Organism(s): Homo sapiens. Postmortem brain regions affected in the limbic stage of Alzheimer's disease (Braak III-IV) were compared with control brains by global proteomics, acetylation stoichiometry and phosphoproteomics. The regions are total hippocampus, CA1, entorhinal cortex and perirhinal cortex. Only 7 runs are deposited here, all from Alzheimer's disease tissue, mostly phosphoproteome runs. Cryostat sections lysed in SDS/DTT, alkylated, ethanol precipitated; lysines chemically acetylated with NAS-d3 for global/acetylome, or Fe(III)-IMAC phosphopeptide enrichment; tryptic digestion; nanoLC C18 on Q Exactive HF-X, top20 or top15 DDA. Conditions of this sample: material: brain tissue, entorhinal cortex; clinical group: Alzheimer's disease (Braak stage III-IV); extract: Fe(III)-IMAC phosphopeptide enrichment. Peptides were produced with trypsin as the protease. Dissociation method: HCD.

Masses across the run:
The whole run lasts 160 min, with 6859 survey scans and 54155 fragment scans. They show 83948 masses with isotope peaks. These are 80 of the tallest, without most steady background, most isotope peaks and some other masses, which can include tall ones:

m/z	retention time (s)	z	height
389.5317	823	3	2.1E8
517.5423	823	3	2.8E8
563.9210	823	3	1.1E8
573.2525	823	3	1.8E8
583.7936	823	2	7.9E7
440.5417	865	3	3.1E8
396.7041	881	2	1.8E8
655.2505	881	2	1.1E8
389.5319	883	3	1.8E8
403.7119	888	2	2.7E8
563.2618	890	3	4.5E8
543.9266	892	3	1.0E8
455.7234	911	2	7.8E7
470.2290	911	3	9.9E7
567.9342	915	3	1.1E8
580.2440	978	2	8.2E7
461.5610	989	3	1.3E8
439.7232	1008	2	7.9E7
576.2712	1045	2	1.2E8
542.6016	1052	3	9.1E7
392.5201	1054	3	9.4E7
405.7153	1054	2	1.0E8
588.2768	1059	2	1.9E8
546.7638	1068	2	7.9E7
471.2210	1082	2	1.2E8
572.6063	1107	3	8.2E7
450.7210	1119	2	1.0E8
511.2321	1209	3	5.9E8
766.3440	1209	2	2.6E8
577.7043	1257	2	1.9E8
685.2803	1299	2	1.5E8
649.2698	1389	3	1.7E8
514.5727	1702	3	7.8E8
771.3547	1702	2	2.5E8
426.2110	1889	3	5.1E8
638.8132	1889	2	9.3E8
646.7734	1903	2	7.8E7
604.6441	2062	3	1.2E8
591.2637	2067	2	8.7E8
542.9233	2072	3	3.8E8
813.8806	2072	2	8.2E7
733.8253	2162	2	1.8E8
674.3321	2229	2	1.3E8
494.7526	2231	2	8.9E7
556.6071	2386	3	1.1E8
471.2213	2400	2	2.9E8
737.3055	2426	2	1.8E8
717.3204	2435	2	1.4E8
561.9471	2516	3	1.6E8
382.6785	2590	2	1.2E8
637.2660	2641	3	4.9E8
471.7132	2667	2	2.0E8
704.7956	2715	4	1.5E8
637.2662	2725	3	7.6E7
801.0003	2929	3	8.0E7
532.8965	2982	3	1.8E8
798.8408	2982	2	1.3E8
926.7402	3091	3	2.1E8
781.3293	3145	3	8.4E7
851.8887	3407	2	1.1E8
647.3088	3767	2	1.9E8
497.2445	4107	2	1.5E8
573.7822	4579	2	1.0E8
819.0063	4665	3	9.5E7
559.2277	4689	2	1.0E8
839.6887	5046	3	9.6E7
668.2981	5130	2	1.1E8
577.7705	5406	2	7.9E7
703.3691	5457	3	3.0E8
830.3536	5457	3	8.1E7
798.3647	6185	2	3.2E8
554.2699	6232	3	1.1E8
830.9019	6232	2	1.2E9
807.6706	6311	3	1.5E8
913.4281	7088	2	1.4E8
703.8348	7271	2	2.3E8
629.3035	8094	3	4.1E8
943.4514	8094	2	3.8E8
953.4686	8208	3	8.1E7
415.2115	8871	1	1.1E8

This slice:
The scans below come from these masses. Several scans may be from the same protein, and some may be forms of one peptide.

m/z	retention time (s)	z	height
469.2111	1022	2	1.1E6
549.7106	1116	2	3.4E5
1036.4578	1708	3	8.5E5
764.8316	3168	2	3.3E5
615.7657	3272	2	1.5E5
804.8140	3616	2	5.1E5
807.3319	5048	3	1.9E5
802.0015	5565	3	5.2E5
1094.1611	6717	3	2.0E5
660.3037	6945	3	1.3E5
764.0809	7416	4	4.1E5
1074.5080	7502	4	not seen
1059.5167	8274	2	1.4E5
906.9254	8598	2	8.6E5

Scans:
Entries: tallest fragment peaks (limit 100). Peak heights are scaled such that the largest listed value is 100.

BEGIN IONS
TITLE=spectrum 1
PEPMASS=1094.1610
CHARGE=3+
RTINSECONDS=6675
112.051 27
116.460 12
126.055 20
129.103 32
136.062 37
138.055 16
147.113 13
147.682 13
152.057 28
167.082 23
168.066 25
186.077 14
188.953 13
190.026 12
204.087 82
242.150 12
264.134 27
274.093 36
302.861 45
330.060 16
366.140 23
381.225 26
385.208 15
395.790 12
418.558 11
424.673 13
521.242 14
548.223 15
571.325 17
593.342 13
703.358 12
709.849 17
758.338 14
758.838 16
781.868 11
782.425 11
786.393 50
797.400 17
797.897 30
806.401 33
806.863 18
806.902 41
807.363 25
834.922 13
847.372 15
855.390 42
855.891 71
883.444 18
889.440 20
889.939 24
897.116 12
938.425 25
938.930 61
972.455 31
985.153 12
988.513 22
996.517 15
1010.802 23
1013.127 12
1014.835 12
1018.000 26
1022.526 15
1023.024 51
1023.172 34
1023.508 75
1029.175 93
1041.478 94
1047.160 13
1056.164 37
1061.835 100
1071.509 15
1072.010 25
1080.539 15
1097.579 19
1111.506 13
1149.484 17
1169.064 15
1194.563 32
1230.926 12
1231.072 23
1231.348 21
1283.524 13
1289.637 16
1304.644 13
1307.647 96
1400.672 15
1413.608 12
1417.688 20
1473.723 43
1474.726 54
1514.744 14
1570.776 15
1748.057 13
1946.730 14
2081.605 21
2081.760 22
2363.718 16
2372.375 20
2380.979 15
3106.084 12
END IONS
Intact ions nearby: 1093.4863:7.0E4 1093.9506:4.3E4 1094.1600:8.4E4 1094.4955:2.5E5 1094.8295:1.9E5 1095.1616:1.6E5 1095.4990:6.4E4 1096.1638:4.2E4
Best match: VKEVHDELEDLPS[Phospho]PPPPLS[Phospho]PPPTTS[Phospho]PHK (good, 85%) or none of these (speculative, 15%)
Protein: Gephyrin (GPHN, Q9NQX3)
Matched peaks:
* 129.103 = y1-H2O
* 147.113 = y1
* 381.225 = y3
* 521.242 = y9++
* 548.223 = y4
* 593.342 = b5
* 758.338 = y13++
* 758.838 = y13++ M+1
* 806.401 = y15-H3PO4++
* 806.863 = y14++
* 806.902 = y15-H3PO4++ M+1
* 807.363 = y14++ M+1
* 847.372 = y7
* 855.390 = y15++
* 855.891 = y15++ M+1
* 938.425 = y17-H3PO4++
* 1041.478 = y9
* 1071.509 = b19-H3PO4++
* 1072.010 = b19-H3PO4++ M+1
* 1194.563 = b10
* 1289.637 = b11-H2O
* 1307.647 = b11
* 1417.688 = y13-H3PO4
* 1473.723 = b13-H3PO4
* 1474.726 = b13-H3PO4 M+1
* 1514.744 = y14-H3PO4
* 1570.776 = b14-H3PO4

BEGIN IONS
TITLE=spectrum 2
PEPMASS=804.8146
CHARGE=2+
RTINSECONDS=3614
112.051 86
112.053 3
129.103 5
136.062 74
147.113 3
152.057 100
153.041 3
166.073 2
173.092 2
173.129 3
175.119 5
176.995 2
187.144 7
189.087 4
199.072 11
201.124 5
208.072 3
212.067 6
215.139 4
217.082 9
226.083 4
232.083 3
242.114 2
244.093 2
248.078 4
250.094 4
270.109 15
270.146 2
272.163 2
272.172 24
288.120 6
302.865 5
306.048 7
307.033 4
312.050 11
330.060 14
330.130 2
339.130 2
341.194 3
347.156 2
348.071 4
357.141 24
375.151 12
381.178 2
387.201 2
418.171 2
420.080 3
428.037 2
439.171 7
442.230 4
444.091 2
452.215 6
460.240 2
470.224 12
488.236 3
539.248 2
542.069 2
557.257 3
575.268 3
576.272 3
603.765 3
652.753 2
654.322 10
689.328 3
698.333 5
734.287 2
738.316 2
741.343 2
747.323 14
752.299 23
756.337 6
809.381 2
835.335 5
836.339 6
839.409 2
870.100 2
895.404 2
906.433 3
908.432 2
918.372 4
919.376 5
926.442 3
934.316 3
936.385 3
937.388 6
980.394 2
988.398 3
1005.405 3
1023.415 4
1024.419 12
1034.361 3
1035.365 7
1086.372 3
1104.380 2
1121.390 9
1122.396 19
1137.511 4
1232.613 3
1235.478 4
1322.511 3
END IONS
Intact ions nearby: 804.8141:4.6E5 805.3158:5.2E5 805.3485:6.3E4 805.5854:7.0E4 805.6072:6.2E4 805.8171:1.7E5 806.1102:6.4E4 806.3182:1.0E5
Best match: DTASLSTT[Phospho]PSES[Phospho]PR (good, 95%)
Protein: Gephyrin (GPHN, Q9NQX3)
Matched peaks:
* 175.119 = y1
* 189.087 = a2
* 199.072 = b2-H2O
* 217.082 = b2
* 270.109 = b3-H2O
* 272.163 = internal-ASL
* 272.172 = y2
* 288.120 = b3
* 341.194 = y3-H3PO4
* 347.156 = a4
* 357.141 = b4-H2O
* 375.151 = b4
* 418.171 = y7-H3PO4++
* 439.171 = y3
* 460.240 = a5
* 470.224 = b5-H2O
* 488.236 = b5
* 557.257 = b6-H2O
* 575.268 = b6
* 654.322 = y6-H3PO4
* 734.287 = y6-H2O
* 752.299 = y6
* 835.335 = y7-H3PO4
* 836.339 = y7-H3PO4 M+1
* 1034.361 = y8
* 1121.390 = y9

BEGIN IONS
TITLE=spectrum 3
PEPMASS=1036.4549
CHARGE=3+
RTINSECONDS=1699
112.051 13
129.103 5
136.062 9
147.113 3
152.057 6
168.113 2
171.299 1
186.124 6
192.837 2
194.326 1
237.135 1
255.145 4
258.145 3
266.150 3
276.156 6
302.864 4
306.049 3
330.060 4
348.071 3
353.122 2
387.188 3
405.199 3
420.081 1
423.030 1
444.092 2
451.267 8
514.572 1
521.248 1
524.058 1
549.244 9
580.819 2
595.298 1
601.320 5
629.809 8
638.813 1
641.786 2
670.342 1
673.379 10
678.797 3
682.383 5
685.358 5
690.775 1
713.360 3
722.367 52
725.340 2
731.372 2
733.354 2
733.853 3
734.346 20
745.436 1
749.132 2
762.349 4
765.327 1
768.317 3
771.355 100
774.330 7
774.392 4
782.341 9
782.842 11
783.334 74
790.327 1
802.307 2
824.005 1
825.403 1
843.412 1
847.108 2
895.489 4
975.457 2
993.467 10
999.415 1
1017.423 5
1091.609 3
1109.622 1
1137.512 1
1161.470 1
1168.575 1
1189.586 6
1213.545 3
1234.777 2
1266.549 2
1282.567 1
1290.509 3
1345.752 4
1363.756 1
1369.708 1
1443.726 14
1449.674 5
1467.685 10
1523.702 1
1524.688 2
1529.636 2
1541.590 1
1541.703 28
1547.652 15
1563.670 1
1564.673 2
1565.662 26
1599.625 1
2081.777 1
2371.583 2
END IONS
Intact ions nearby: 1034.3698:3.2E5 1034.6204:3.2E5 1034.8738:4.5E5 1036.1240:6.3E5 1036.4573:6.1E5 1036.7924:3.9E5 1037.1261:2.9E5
Best match: unassigned

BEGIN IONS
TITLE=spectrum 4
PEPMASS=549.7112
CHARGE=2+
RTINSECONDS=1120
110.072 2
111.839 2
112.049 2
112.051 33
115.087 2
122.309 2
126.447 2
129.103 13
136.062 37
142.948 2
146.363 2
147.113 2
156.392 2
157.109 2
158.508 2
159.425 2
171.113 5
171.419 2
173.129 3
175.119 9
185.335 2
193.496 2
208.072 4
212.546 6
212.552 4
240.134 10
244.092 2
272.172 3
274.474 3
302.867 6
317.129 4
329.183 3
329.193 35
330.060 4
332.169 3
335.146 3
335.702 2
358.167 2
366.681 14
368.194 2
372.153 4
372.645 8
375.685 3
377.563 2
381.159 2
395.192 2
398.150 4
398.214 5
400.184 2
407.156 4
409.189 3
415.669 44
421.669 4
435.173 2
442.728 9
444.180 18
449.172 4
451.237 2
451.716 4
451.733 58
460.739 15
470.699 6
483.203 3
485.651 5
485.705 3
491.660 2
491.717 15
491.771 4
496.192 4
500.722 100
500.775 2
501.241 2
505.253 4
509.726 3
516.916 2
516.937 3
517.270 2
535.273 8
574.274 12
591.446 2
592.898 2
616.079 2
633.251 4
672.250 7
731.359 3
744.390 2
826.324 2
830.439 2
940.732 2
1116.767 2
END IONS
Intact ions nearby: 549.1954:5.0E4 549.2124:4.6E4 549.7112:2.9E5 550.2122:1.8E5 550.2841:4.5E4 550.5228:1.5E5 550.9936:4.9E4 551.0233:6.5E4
Best match: LGS[Phospho]QHS[Phospho]PGR (firm, 99%)
Protein: Abl interactor 1 (ABI1, Q8IZP0)
Matched peaks:
* 110.072 = Imm-H
* 157.109 = y1-H2O
* 171.113 = b2
* 175.119 = y1
* 240.134 = b3-H3PO4
* 317.129 = y5++
* 329.193 = y3
* 332.169 = y6-H3PO4++
* 368.194 = b4-H3PO4
* 372.153 = y6-H2O++
* 372.645 = y6-NH3++
* 381.159 = y6++
* 398.214 = y4-H3PO4
* 415.669 = y7-H3PO4++
* 444.180 = y8-H3PO4++
* 496.192 = y4
* 500.722 = precursor-H3PO4++
* 505.253 = b5-H3PO4
* 535.273 = y5-H3PO4
* 633.251 = y5
* 672.250 = b6-H3PO4
* 826.324 = b8-H3PO4

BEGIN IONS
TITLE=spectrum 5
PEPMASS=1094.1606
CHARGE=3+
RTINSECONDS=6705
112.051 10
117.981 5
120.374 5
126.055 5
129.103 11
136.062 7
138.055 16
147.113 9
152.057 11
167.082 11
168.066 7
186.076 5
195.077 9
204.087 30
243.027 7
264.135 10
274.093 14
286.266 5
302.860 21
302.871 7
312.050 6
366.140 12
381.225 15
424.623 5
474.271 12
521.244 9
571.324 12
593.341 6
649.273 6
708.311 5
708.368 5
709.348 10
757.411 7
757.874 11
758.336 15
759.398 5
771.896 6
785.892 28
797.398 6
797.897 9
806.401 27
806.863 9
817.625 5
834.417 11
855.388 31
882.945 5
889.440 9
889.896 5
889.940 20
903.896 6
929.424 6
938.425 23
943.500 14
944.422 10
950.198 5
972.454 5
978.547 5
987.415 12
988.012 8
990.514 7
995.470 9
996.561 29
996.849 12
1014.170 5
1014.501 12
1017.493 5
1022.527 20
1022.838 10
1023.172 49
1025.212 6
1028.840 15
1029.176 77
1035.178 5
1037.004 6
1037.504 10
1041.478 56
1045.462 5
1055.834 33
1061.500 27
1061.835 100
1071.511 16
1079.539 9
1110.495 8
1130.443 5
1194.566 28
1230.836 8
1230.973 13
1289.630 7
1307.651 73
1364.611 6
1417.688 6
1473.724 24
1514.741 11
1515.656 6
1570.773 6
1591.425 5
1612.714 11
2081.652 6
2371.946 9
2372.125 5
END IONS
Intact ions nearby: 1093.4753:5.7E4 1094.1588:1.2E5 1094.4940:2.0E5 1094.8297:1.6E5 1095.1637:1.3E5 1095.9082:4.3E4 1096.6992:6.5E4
Same precursor as scan 1. Shared peaks include that scan's b11, y1, y3, y9, y9++, y13++, y14++ and y15++.
Best match: VKEVHDELEDLPS[Phospho]PPPPLS[Phospho]PPPTTS[Phospho]PHK (good, 90%) or VKEVHDELEDLPS[Phospho]PPPPLS[Phospho]PPPTT[Phospho]SPHK (speculative, 10%)
Protein: Gephyrin (GPHN, Q9NQX3)
Matched peaks for the first candidate:
* 129.103 = y1-H2O
* 147.113 = y1
* 381.225 = y3
* 521.244 = y9++
* 593.341 = b5
* 649.273 = y5
* 708.368 = b6
* 709.348 = y13-H3PO4++
* 757.874 = y14-H3PO4++
* 758.336 = y13++
* 785.892 = b14-H3PO4++
* 806.401 = y15-H3PO4++
* 806.863 = y14++
* 834.417 = b15-H3PO4++
* 855.388 = y15++
* 882.945 = b16-H3PO4++
* 889.896 = y16-H3PO4++
* 938.425 = y17-H3PO4++
* 943.500 = y9-H3PO4
* 944.422 = y8
* 987.415 = y17++
* 988.012 = b18-H3PO4++
* 1037.004 = b18++
* 1037.504 = b18++ M+1
* 1041.478 = y9
* 1061.500 = precursor-H3PO4+++
* 1071.511 = b19-H3PO4++
* 1079.539 = b9
* 1110.495 = y10-H3PO4
* 1194.566 = b10
* 1289.630 = b11-H2O
* 1307.651 = b11
* 1417.688 = y13-H3PO4
* 1473.724 = b13-H3PO4
* 1514.741 = y14-H3PO4
* 1515.656 = y13
* 1570.773 = b14-H3PO4
* 1612.714 = y14

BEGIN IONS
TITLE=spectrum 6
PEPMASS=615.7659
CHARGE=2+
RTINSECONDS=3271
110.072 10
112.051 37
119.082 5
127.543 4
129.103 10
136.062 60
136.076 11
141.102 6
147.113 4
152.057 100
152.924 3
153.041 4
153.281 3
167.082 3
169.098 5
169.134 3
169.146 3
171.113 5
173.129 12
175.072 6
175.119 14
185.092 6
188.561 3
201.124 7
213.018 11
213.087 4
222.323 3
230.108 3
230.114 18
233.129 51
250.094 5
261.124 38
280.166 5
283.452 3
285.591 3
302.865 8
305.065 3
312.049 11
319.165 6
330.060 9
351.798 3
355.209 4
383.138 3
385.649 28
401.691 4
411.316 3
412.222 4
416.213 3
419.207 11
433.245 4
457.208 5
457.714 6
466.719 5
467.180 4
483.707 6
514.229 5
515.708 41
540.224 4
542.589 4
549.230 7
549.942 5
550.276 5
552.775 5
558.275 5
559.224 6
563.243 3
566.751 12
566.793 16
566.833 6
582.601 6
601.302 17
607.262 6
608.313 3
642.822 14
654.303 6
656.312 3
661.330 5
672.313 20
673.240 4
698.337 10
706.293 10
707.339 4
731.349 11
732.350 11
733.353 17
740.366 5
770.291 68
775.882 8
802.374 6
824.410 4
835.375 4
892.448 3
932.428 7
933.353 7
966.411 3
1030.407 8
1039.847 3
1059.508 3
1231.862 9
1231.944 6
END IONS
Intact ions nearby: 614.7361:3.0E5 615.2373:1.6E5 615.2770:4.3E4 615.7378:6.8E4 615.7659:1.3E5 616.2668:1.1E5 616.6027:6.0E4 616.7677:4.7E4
Best match: LSPYPSS[Phospho]PM[Oxidation]R (fair, 80%) or LSPYPS[Phospho]SPM[Oxidation]R (speculative, 15%)
Protein: WD repeat-containing protein 47 (WDR47, O94967)
Matched peaks for the first candidate:
* 136.076 = Imm-Y
* 173.129 = a2
* 175.119 = y1
* 201.124 = b2
* 280.166 = b3-H2O
* 355.209 = y3-CH4SO
* 385.649 = y6++
* 419.207 = y3
* 466.719 = y8-H3PO4++
* 467.180 = y7++
* 483.707 = y8-CH4SO++
* 515.708 = y8++
* 559.224 = y9++
* 672.313 = y6-H3PO4
* 673.240 = y5
* 706.293 = y6-CH4SO
* 770.291 = y6
* 835.375 = y7-H3PO4
* 932.428 = y8-H3PO4
* 933.353 = y7
* 966.411 = y8-CH4SO
* 1030.407 = y8

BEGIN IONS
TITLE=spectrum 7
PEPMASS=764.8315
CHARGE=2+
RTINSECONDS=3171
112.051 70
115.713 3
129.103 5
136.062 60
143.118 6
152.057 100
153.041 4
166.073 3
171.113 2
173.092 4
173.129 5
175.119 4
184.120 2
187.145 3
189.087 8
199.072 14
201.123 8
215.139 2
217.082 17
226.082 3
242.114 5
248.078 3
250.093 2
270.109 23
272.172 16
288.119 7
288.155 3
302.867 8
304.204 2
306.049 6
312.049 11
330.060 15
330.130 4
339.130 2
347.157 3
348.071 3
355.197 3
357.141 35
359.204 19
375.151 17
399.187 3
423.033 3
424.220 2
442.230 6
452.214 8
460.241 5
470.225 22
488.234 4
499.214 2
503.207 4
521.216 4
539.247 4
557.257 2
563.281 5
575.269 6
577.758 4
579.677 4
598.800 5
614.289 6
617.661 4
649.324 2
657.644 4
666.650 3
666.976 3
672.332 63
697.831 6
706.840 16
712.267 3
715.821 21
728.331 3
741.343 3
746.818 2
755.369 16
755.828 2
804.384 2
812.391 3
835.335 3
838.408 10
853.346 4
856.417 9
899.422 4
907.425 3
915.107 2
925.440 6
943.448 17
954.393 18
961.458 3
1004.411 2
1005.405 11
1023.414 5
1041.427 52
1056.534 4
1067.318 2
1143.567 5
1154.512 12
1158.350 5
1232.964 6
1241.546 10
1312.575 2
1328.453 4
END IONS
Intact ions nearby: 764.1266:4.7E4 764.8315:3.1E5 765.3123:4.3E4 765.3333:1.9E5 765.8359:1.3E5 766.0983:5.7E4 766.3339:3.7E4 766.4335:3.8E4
Relative to scan 2, this peptide measures about 79.97 Da lighter. Shared peaks include that scan's b2, b3, b4, b5, b6, y1 and y2. Moved by the same mass: that scan's y3 to 359.204, y6 to 672.332.
Best match: DTASLSTT[Phospho]PSESPR (firm, 99%)
Protein: Gephyrin (GPHN, Q9NQX3)
Matched peaks:
* 173.092 = internal-TA
* 173.129 = internal-SL-CO
* 175.119 = y1
* 189.087 = a2
* 199.072 = b2-H2O
* 201.123 = internal-SL
* 217.082 = b2
* 270.109 = b3-H2O
* 272.172 = y2
* 288.119 = b3
* 288.155 = internal-SLS
* 347.157 = a4
* 357.141 = b4-H2O
* 359.204 = y3
* 375.151 = b4
* 460.241 = a5
* 470.225 = b5-H2O
* 488.234 = b5
* 521.216 = y9++
* 557.257 = b6-H2O
* 575.269 = b6
* 577.758 = y10++
* 672.332 = y6
* 755.369 = y7-H3PO4
* 755.828 = precursor-H2O++
* 835.335 = y7-H2O
* 853.346 = y7
* 1056.534 = y10-H3PO4
* 1143.567 = y11-H3PO4
* 1154.512 = y10
* 1241.546 = y11
* 1312.575 = y12

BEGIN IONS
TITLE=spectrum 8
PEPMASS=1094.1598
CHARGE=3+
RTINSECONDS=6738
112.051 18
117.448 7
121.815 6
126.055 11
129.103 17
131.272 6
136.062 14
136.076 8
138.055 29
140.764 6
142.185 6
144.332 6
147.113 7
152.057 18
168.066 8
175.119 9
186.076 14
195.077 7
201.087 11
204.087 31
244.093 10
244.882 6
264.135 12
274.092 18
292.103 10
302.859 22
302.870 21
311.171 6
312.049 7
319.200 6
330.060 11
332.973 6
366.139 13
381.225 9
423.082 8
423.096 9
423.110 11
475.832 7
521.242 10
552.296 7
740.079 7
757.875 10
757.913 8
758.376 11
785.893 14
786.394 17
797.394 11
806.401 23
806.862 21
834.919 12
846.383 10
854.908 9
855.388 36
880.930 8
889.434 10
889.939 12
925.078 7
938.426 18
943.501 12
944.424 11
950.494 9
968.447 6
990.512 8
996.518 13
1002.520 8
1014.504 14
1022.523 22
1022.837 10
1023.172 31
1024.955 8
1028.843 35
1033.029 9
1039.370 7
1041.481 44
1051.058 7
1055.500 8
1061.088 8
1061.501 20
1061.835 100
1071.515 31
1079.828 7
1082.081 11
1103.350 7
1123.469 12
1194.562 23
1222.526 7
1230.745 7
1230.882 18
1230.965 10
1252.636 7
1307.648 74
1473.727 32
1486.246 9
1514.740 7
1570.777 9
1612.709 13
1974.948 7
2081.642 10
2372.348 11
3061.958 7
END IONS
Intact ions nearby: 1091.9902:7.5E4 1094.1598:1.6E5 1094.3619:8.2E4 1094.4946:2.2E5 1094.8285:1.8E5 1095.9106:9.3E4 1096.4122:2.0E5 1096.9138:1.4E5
Same precursor as scan 5. Recurring here: scan 5's y1, y3, y8, y9, y9++, y14, y14++ and y15++.
Best match: VKEVHDELEDLPS[Phospho]PPPPLS[Phospho]PPPTTS[Phospho]PHK (fair, 75%) or VKEVHDELEDLPS[Phospho]PPPPLS[Phospho]PPPT[Phospho]TSPHK (speculative, 10%) or VKEVHDELEDLPS[Phospho]PPPPLS[Phospho]PPPTT[Phospho]SPHK (speculative, 5%)
Protein: Gephyrin (GPHN, Q9NQX3)
Matched peaks for the first candidate:
* 129.103 = y1-H2O
* 147.113 = y1
* 381.225 = y3
* 521.242 = y9++
* 757.875 = y14-H3PO4++
* 758.376 = y14-H3PO4++ M+1
* 785.893 = b14-H3PO4++
* 786.394 = b14-H3PO4++ M+1
* 806.401 = y15-H3PO4++
* 806.862 = y14++
* 846.383 = y15-H2O++
* 855.388 = y15++
* 938.426 = y17-H3PO4++
* 943.501 = y9-H3PO4
* 944.424 = y8
* 950.494 = b8
* 1041.481 = y9
* 1061.501 = precursor-H3PO4+++
* 1071.515 = b19-H3PO4++
* 1194.562 = b10
* 1222.526 = y21++
* 1307.648 = b11
* 1473.727 = b13-H3PO4
* 1514.740 = y14-H3PO4
* 1570.777 = b14-H3PO4
* 1612.709 = y14

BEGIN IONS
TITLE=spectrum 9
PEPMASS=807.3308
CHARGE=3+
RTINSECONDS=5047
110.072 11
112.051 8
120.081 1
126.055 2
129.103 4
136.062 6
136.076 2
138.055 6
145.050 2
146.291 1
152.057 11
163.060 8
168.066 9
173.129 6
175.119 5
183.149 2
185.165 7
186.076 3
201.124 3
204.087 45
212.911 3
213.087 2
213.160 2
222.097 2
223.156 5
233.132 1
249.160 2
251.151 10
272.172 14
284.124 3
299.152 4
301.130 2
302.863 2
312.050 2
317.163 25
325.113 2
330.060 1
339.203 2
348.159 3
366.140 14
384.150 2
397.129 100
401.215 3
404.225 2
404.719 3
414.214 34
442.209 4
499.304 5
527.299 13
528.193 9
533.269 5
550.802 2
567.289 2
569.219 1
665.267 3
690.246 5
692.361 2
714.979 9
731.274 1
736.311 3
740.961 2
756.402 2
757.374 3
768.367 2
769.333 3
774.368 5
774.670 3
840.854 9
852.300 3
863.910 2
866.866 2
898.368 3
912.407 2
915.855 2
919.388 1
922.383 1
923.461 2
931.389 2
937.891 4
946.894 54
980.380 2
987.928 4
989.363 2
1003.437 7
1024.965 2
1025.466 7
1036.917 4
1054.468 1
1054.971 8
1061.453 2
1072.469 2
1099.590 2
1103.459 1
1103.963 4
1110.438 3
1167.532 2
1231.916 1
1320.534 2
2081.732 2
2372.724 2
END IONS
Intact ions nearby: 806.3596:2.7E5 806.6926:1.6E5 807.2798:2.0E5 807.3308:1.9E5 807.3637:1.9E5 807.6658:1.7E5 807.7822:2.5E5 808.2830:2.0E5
Best match: SLM[Oxidation]LENTEC[Carbamidomethyl]HSIYEES[Phospho]PER (good, 90%)
Protein: WD repeat-containing protein 47 (WDR47, O94967)
Matched peaks:
* 110.072 = Imm-H
* 136.076 = Imm-Y
* 173.129 = a2
* 175.119 = y1
* 201.124 = b2
* 348.159 = b3
* 401.215 = y3
* 774.670 = precursor-H3PO4+++
* 866.866 = y14-H3PO4++
* 915.855 = y14++
* 931.389 = y15-H3PO4++
* 980.380 = y15++
* 987.928 = y16-H3PO4++
* 989.363 = y7
* 1036.917 = y16++
* 1061.453 = y17-H3PO4++
* 1110.438 = y17++

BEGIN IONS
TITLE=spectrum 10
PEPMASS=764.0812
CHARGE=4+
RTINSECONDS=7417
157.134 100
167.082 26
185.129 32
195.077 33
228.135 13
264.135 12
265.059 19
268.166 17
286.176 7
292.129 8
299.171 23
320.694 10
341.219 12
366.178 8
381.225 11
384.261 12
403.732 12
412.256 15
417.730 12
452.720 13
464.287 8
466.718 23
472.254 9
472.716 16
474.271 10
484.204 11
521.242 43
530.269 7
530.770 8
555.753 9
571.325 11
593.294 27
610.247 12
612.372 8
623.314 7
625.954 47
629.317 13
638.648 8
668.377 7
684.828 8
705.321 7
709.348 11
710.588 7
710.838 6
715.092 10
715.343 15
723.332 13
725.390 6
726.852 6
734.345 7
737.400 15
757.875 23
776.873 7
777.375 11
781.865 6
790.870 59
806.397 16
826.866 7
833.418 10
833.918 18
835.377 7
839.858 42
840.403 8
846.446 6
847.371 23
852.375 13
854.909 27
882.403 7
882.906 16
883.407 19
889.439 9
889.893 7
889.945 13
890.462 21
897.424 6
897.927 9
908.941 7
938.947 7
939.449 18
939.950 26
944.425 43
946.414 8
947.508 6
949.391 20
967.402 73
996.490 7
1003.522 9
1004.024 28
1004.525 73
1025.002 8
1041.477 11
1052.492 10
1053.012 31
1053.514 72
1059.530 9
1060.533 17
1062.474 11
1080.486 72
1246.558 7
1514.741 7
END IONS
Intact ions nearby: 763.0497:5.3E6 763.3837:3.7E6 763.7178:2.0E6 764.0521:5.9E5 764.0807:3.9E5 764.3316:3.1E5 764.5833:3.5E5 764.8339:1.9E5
Against scan 5, the neutral mass is about 227.16 Da lighter. Shared peaks include scan 5's y3, y8, y9 and y9++. Shifted by that mass: that scan's b5 to 366.178 (b3 here), b9 to 852.375 (b7 here), b10 to 967.402 (b8 here), b11 to 1080.486 (b9 here).
Best match: EVHDELEDLPS[Phospho]PPPPLS[Phospho]PPPTTS[Phospho]PHK (fair, 70%) or EVHDELEDLPS[Phospho]PPPPLS[Phospho]PPPTT[Phospho]SPHK (speculative, 15%) or EVHDELEDLPS[Phospho]PPPPLS[Phospho]PPPT[Phospho]TSPHK (speculative, 10%)
Protein: Gephyrin (GPHN, Q9NQX3)
Matched peaks for the first candidate:
* 366.178 = b3
* 381.225 = y3
* 472.254 = y9-H3PO4++
* 472.716 = y8++
* 484.204 = b8++
* 521.242 = y9++
* 555.753 = y10-H3PO4++
* 610.247 = b5
* 705.321 = b6-H2O
* 709.348 = y13-H3PO4++
* 723.332 = b6
* 757.875 = y14-H3PO4++
* 806.397 = y15-H3PO4++
* 846.446 = y8-H3PO4
* 847.371 = y7
* 852.375 = b7
* 889.893 = y16-H3PO4++
* 944.425 = y8
* 949.391 = b8-H2O
* 967.402 = b8
* 1041.477 = y9
* 1052.492 = y19-H3PO4++
* 1062.474 = b9-H2O
* 1080.486 = b9
* 1246.558 = b11-H3PO4
* 1514.741 = y14-H3PO4

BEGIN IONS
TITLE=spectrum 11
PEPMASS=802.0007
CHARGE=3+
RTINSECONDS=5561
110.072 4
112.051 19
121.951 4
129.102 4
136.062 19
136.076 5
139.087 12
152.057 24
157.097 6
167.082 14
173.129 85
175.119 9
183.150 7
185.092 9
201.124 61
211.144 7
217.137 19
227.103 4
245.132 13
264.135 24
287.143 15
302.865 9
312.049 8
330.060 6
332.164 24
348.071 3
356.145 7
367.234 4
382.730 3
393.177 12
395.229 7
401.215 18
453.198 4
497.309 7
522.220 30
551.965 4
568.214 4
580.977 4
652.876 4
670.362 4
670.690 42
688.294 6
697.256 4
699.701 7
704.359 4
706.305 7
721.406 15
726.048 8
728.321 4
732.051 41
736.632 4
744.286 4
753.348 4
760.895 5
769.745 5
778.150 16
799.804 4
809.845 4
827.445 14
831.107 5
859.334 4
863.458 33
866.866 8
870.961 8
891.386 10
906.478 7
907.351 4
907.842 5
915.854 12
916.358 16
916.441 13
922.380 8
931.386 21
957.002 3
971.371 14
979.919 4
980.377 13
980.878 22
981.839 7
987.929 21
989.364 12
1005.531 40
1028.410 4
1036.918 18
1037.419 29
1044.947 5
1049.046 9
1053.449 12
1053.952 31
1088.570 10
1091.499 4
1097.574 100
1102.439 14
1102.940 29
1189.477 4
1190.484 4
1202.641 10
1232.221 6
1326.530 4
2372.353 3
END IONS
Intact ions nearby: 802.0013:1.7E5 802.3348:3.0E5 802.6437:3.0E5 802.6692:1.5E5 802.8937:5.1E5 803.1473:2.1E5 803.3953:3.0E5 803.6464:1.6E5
Relative to scan 9, the neutral mass is about 15.99 Da lighter. Shared peaks include that scan's b2, y1, y3, y7, y14++, y15++ and y16++. Moved by the same mass: that scan's b3 to 332.164.
Best match: SLMLENTEC[Carbamidomethyl]HSIYEES[Phospho]PER (firm, 99%)
Protein: WD repeat-containing protein 47 (WDR47, O94967)
Matched peaks:
* 110.072 = Imm-H
* 136.076 = Imm-Y
* 173.129 = a2
* 175.119 = y1
* 201.124 = b2
* 332.164 = b3
* 401.215 = y3
* 568.214 = y4
* 697.256 = y5
* 728.321 = y6-H3PO4
* 809.845 = y13-H3PO4++
* 866.866 = y14-H3PO4++
* 891.386 = y7-H3PO4
* 915.854 = y14++
* 916.358 = y14++ M+1
* 931.386 = y15-H3PO4++
* 971.371 = y15-H2O++
* 980.377 = y15++
* 980.878 = y15++ M+1
* 987.929 = y16-H3PO4++
* 989.364 = y7
* 1028.410 = y16-NH3++
* 1036.918 = y16++
* 1037.419 = y16++ M+1
* 1053.449 = y17-H3PO4++
* 1091.499 = y9-H3PO4
* 1102.439 = y8
* 1189.477 = y9
* 1190.484 = y9 M+1
* 1326.530 = y10

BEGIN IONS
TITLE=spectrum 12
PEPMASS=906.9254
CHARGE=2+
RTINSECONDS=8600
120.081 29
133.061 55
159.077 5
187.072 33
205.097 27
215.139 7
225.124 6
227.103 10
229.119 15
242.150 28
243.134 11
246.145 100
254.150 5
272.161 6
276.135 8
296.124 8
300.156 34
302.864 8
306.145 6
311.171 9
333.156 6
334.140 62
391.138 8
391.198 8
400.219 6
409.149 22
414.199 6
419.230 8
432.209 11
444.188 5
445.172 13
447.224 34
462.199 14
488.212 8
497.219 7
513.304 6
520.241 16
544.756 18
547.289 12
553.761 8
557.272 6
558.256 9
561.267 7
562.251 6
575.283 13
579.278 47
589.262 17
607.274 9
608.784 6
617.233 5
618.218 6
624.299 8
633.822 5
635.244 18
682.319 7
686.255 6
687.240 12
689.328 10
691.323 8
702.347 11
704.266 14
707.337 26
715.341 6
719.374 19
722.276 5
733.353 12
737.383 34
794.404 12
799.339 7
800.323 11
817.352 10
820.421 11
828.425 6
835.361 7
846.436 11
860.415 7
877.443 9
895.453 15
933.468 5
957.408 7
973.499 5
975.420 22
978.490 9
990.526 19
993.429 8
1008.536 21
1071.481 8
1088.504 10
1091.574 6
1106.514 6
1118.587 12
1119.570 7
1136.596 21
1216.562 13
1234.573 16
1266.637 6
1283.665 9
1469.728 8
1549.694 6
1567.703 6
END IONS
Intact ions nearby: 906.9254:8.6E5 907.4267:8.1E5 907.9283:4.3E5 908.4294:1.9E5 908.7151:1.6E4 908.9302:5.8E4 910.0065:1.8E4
Best match: EINAAHAILS[Phospho]DS[Phospho]KKR (good, 90%)
Protein: DnaJ homolog subfamily C member 5G (DNAJC5G, Q8N7S2)
Matched peaks:
* 215.139 = a2
* 225.124 = b2-H2O
* 243.134 = b2
* 488.212 = y7-H2O++
* 497.219 = y7++
* 544.756 = y8-H2O++
* 553.761 = y8++
* 589.262 = y9++
* 689.328 = b7-H2O
* 707.337 = b7
* 820.421 = b8
* 895.453 = y7-H3PO4
* 975.420 = y7-H2O
* 993.429 = y7
* 1008.536 = y8-H3PO4
* 1088.504 = y8-H2O
* 1106.514 = y8

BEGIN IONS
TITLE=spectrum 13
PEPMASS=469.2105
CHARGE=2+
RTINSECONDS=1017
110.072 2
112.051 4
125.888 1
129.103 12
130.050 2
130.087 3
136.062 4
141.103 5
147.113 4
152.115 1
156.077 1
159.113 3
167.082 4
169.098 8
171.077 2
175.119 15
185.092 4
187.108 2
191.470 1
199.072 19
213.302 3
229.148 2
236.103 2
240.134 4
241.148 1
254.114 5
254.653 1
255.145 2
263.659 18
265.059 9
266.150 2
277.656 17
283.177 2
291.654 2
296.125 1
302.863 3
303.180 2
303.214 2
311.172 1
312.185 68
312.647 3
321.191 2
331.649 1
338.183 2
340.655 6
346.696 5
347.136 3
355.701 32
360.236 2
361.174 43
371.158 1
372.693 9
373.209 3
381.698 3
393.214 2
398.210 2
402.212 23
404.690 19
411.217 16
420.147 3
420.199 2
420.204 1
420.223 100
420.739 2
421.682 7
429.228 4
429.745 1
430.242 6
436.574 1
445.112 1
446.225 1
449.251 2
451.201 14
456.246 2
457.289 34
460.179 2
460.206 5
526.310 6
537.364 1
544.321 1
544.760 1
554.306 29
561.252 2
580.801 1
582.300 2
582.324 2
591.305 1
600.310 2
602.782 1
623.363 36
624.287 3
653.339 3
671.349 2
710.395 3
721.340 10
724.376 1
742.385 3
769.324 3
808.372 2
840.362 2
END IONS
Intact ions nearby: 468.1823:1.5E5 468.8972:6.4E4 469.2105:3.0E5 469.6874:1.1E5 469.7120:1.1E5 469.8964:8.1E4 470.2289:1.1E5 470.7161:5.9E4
Best match: [Acetyl]-SSPS[Phospho]PGKR (firm, 99%)
Protein: Ubiquitin-conjugating enzyme E2 H (UBE2H, P62256)
Matched peaks:
* 130.050 = b1
* 167.082 = internal-SP-H2O
* 175.119 = y1
* 185.092 = internal-SP
* 199.072 = b2-H2O
* 229.148 = y4++
* 263.659 = y5-H3PO4++
* 265.059 = internal-PS[Phospho]
* 283.177 = internal-PGK
* 296.125 = b3-H2O
* 303.214 = y2
* 312.185 = y6-H3PO4++
* 312.647 = y5++
* 355.701 = y7-H3PO4++
* 360.236 = y3
* 361.174 = y6++
* 404.690 = y7++
* 420.223 = precursor-H3PO4++
* 457.289 = y4
* 460.206 = precursor-H2O++
* 526.310 = y5-H3PO4
* 623.363 = y6-H3PO4
* 624.287 = y5
* 710.395 = y7-H3PO4
* 721.340 = y6
* 808.372 = y7

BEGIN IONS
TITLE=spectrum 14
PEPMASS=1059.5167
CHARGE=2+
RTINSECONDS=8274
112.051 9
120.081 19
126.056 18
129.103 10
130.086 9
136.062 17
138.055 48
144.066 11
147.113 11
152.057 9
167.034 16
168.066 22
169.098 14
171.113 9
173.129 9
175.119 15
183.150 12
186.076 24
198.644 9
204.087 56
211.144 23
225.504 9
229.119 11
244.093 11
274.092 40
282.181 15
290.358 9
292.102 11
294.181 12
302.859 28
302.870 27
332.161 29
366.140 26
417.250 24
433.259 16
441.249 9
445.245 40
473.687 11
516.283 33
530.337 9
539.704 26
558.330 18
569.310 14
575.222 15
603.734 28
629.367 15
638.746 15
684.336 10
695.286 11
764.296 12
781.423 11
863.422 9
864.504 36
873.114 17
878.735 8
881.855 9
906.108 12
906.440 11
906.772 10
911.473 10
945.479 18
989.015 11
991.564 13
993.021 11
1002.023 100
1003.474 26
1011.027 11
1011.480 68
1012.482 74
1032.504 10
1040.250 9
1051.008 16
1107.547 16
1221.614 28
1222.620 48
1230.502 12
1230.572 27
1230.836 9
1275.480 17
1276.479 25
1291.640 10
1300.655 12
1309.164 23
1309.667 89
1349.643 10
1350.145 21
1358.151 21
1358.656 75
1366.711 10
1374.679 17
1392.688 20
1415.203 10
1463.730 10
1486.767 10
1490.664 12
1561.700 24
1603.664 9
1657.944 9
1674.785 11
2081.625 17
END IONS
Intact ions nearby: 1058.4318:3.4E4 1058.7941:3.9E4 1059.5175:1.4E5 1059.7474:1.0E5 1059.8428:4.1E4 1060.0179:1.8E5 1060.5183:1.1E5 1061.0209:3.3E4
Best match: LPAYLATS[Phospho]PIPTEDQFFK (fair, 65%) or LPAYLAT[Phospho]SPIPTEDQFFK (speculative, 30%)
Protein: Phosphatidate phosphatase LPIN2 (LPIN2, Q92539)
Matched peaks for the first candidate:
* 120.081 = Imm-F
* 129.103 = y1-H2O
* 130.086 = y1-NH3
* 147.113 = y1
* 183.150 = a2
* 211.144 = b2
* 282.181 = b3
* 294.181 = y2
* 417.250 = a4
* 441.249 = y3
* 445.245 = b4
* 530.337 = a5
* 558.330 = b5
* 569.310 = y4
* 629.367 = b6
* 684.336 = y5
* 1011.480 = y8
* 1012.482 = y8 M+1
* 1051.008 = precursor-NH3++
* 1107.547 = b10
* 1221.614 = y10

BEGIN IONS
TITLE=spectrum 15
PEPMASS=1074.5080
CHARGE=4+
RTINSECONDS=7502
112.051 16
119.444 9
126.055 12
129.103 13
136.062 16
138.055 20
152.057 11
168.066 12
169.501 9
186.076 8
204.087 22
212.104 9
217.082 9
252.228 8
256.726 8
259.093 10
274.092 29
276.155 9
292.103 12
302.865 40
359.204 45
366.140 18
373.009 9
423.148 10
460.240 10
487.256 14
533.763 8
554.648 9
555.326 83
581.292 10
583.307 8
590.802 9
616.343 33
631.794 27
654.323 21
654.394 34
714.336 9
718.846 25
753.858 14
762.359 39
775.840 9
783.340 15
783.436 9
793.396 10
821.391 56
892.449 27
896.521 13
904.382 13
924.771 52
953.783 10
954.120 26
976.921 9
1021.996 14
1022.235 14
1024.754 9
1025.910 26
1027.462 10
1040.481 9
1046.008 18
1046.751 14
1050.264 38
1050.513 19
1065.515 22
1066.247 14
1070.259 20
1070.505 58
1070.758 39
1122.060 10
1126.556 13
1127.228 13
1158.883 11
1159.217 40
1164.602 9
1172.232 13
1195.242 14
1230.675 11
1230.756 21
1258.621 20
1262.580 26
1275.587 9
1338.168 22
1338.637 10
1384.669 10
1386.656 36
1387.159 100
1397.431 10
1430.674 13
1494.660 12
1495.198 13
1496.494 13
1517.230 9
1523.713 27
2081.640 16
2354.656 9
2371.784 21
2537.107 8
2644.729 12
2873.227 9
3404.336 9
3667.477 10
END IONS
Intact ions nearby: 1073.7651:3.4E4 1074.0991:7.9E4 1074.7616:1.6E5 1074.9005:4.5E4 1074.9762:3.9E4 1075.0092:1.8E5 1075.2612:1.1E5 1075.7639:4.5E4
Best match: NPGSTNHIPFLEESPC[Carbamidomethyl]GSQISSEHSVIKPPLGDS[Phospho]PGSLSR (good, 90%)
Protein: WD repeat-containing protein 47 (WDR47, O94967)
Matched peaks:
* 212.104 = b2
* 487.256 = internal-PFLE
* 581.292 = b11-NH3++
* 616.343 = y6
* 631.794 = y12++
* 654.323 = b12++
* 718.846 = b13++
* 762.359 = b14++
* 783.340 = y7
* 793.396 = a8
* 821.391 = b8
* 924.771 = y26+++
* 953.783 = y27+++
* 954.120 = y27+++ M+1
* 1021.996 = y19++
* 1065.515 = b10
* 1070.259 = precursor-NH3++++
* 1070.505 = precursor-NH3++++ M+1
* 1070.758 = precursor-NH3++++ M+2
* 1122.060 = y21++
* 1158.883 = y32+++
* 1159.217 = y32+++ M+1
* 1164.602 = y12-H3PO4
* 1262.580 = y12
* 1386.656 = y26++
* 1387.159 = y26++ M+1
* 1517.230 = b28++
* 1523.713 = b14

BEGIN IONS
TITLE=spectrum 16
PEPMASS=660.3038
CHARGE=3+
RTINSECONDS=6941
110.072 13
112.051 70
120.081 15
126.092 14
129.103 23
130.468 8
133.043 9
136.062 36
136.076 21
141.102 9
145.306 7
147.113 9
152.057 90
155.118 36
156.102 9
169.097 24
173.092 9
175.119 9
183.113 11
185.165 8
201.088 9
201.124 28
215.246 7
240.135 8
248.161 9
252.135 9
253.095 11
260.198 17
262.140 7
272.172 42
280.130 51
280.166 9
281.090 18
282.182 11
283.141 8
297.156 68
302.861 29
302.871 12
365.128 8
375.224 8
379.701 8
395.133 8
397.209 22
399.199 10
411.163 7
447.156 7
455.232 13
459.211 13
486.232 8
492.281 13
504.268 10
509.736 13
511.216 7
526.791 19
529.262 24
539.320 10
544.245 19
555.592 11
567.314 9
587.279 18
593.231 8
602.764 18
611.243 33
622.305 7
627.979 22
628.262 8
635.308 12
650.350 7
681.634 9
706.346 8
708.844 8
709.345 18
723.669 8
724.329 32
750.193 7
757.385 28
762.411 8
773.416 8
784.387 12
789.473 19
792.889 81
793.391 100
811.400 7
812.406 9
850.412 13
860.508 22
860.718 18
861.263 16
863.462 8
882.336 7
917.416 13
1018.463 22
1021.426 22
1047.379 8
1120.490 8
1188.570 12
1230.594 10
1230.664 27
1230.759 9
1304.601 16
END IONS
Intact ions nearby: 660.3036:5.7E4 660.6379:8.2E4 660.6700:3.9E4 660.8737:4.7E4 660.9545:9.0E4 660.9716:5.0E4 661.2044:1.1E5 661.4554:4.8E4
Best match: S[Phospho]LNPALDGLTC[Carbamidomethyl]GLTSHDK (firm, 99%)
Protein: WD repeat-containing protein 47 (WDR47, O94967)
Matched peaks:
* 110.072 = Imm-H
* 129.103 = y1-H2O
* 133.043 = Imm-C(cam)
* 147.113 = y1
* 183.113 = b2-H3PO4
* 253.095 = a2
* 262.140 = y2
* 281.090 = b2
* 282.182 = internal-PAL
* 283.141 = internal-NPA
* 297.156 = b3-H3PO4
* 395.133 = b3
* 397.209 = internal-PALD
* 399.199 = y3
* 459.211 = y8++
* 486.232 = y4
* 509.736 = y9++
* 567.314 = internal-PALDGL
* 587.279 = y5
* 708.844 = y13++
* 757.385 = y7
* 792.889 = y15++
* 793.391 = y15++ M+1
* 863.462 = b9-H3PO4
* 917.416 = y8
* 1018.463 = y9
* 1188.570 = y11

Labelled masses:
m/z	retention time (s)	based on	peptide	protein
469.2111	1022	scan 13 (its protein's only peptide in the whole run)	[Acetyl]-SSPS[Phospho]PGKR	UBE2H (rests on one peptide)
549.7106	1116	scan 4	LGS[Phospho]QHS[Phospho]PGR	ABI1
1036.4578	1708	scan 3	unlabelled	-
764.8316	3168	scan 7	DTASLSTT[Phospho]PSESPR	GPHN
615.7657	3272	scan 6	LSPYPSS[Phospho]PM[Oxidation]R (site uncertain)	WDR47
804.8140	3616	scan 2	DTASLSTT[Phospho]PSES[Phospho]PR	GPHN
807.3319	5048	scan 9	SLM[Oxidation]LENTEC[Carbamidomethyl]HSIYEES[Phospho]PER	WDR47
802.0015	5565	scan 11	SLMLENTEC[Carbamidomethyl]HSIYEES[Phospho]PER	WDR47
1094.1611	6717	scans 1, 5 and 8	VKEVHDELEDLPS[Phospho]PPPPLS[Phospho]PPPTTS[Phospho]PHK (site uncertain)	GPHN
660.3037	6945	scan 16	S[Phospho]LNPALDGLTC[Carbamidomethyl]GLTSHDK	WDR47
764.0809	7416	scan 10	EVHDELEDLPS[Phospho]PPPPLS[Phospho]PPPTTS[Phospho]PHK (site uncertain)	GPHN
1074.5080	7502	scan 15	NPGSTNHIPFLEESPC[Carbamidomethyl]GSQISSEHSVIKPPLGDS[Phospho]PGSLSR	WDR47
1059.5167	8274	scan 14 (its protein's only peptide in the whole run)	LPAYLATS[Phospho]PIPTEDQFFK (site uncertain)	LPIN2 (rests on one peptide)
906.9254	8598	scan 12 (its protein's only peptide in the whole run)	EINAAHAILS[Phospho]DS[Phospho]KKR	DNAJC5G (rests on one peptide)

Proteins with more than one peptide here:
- Scans 1, 2, 5, 7, 8 and 10: 3 peptides of Gephyrin (GPHN, Q9NQX3). These scans cover residues 176-203 and 259-272 of its 736 residues.
- Scans 6, 9, 11, 15 and 16: 4 peptides of WD repeat-containing protein 47 (WDR47, O94967). These scans cover residues 291-300, 312-329, 359-377 and 545-584 of its 919 residues.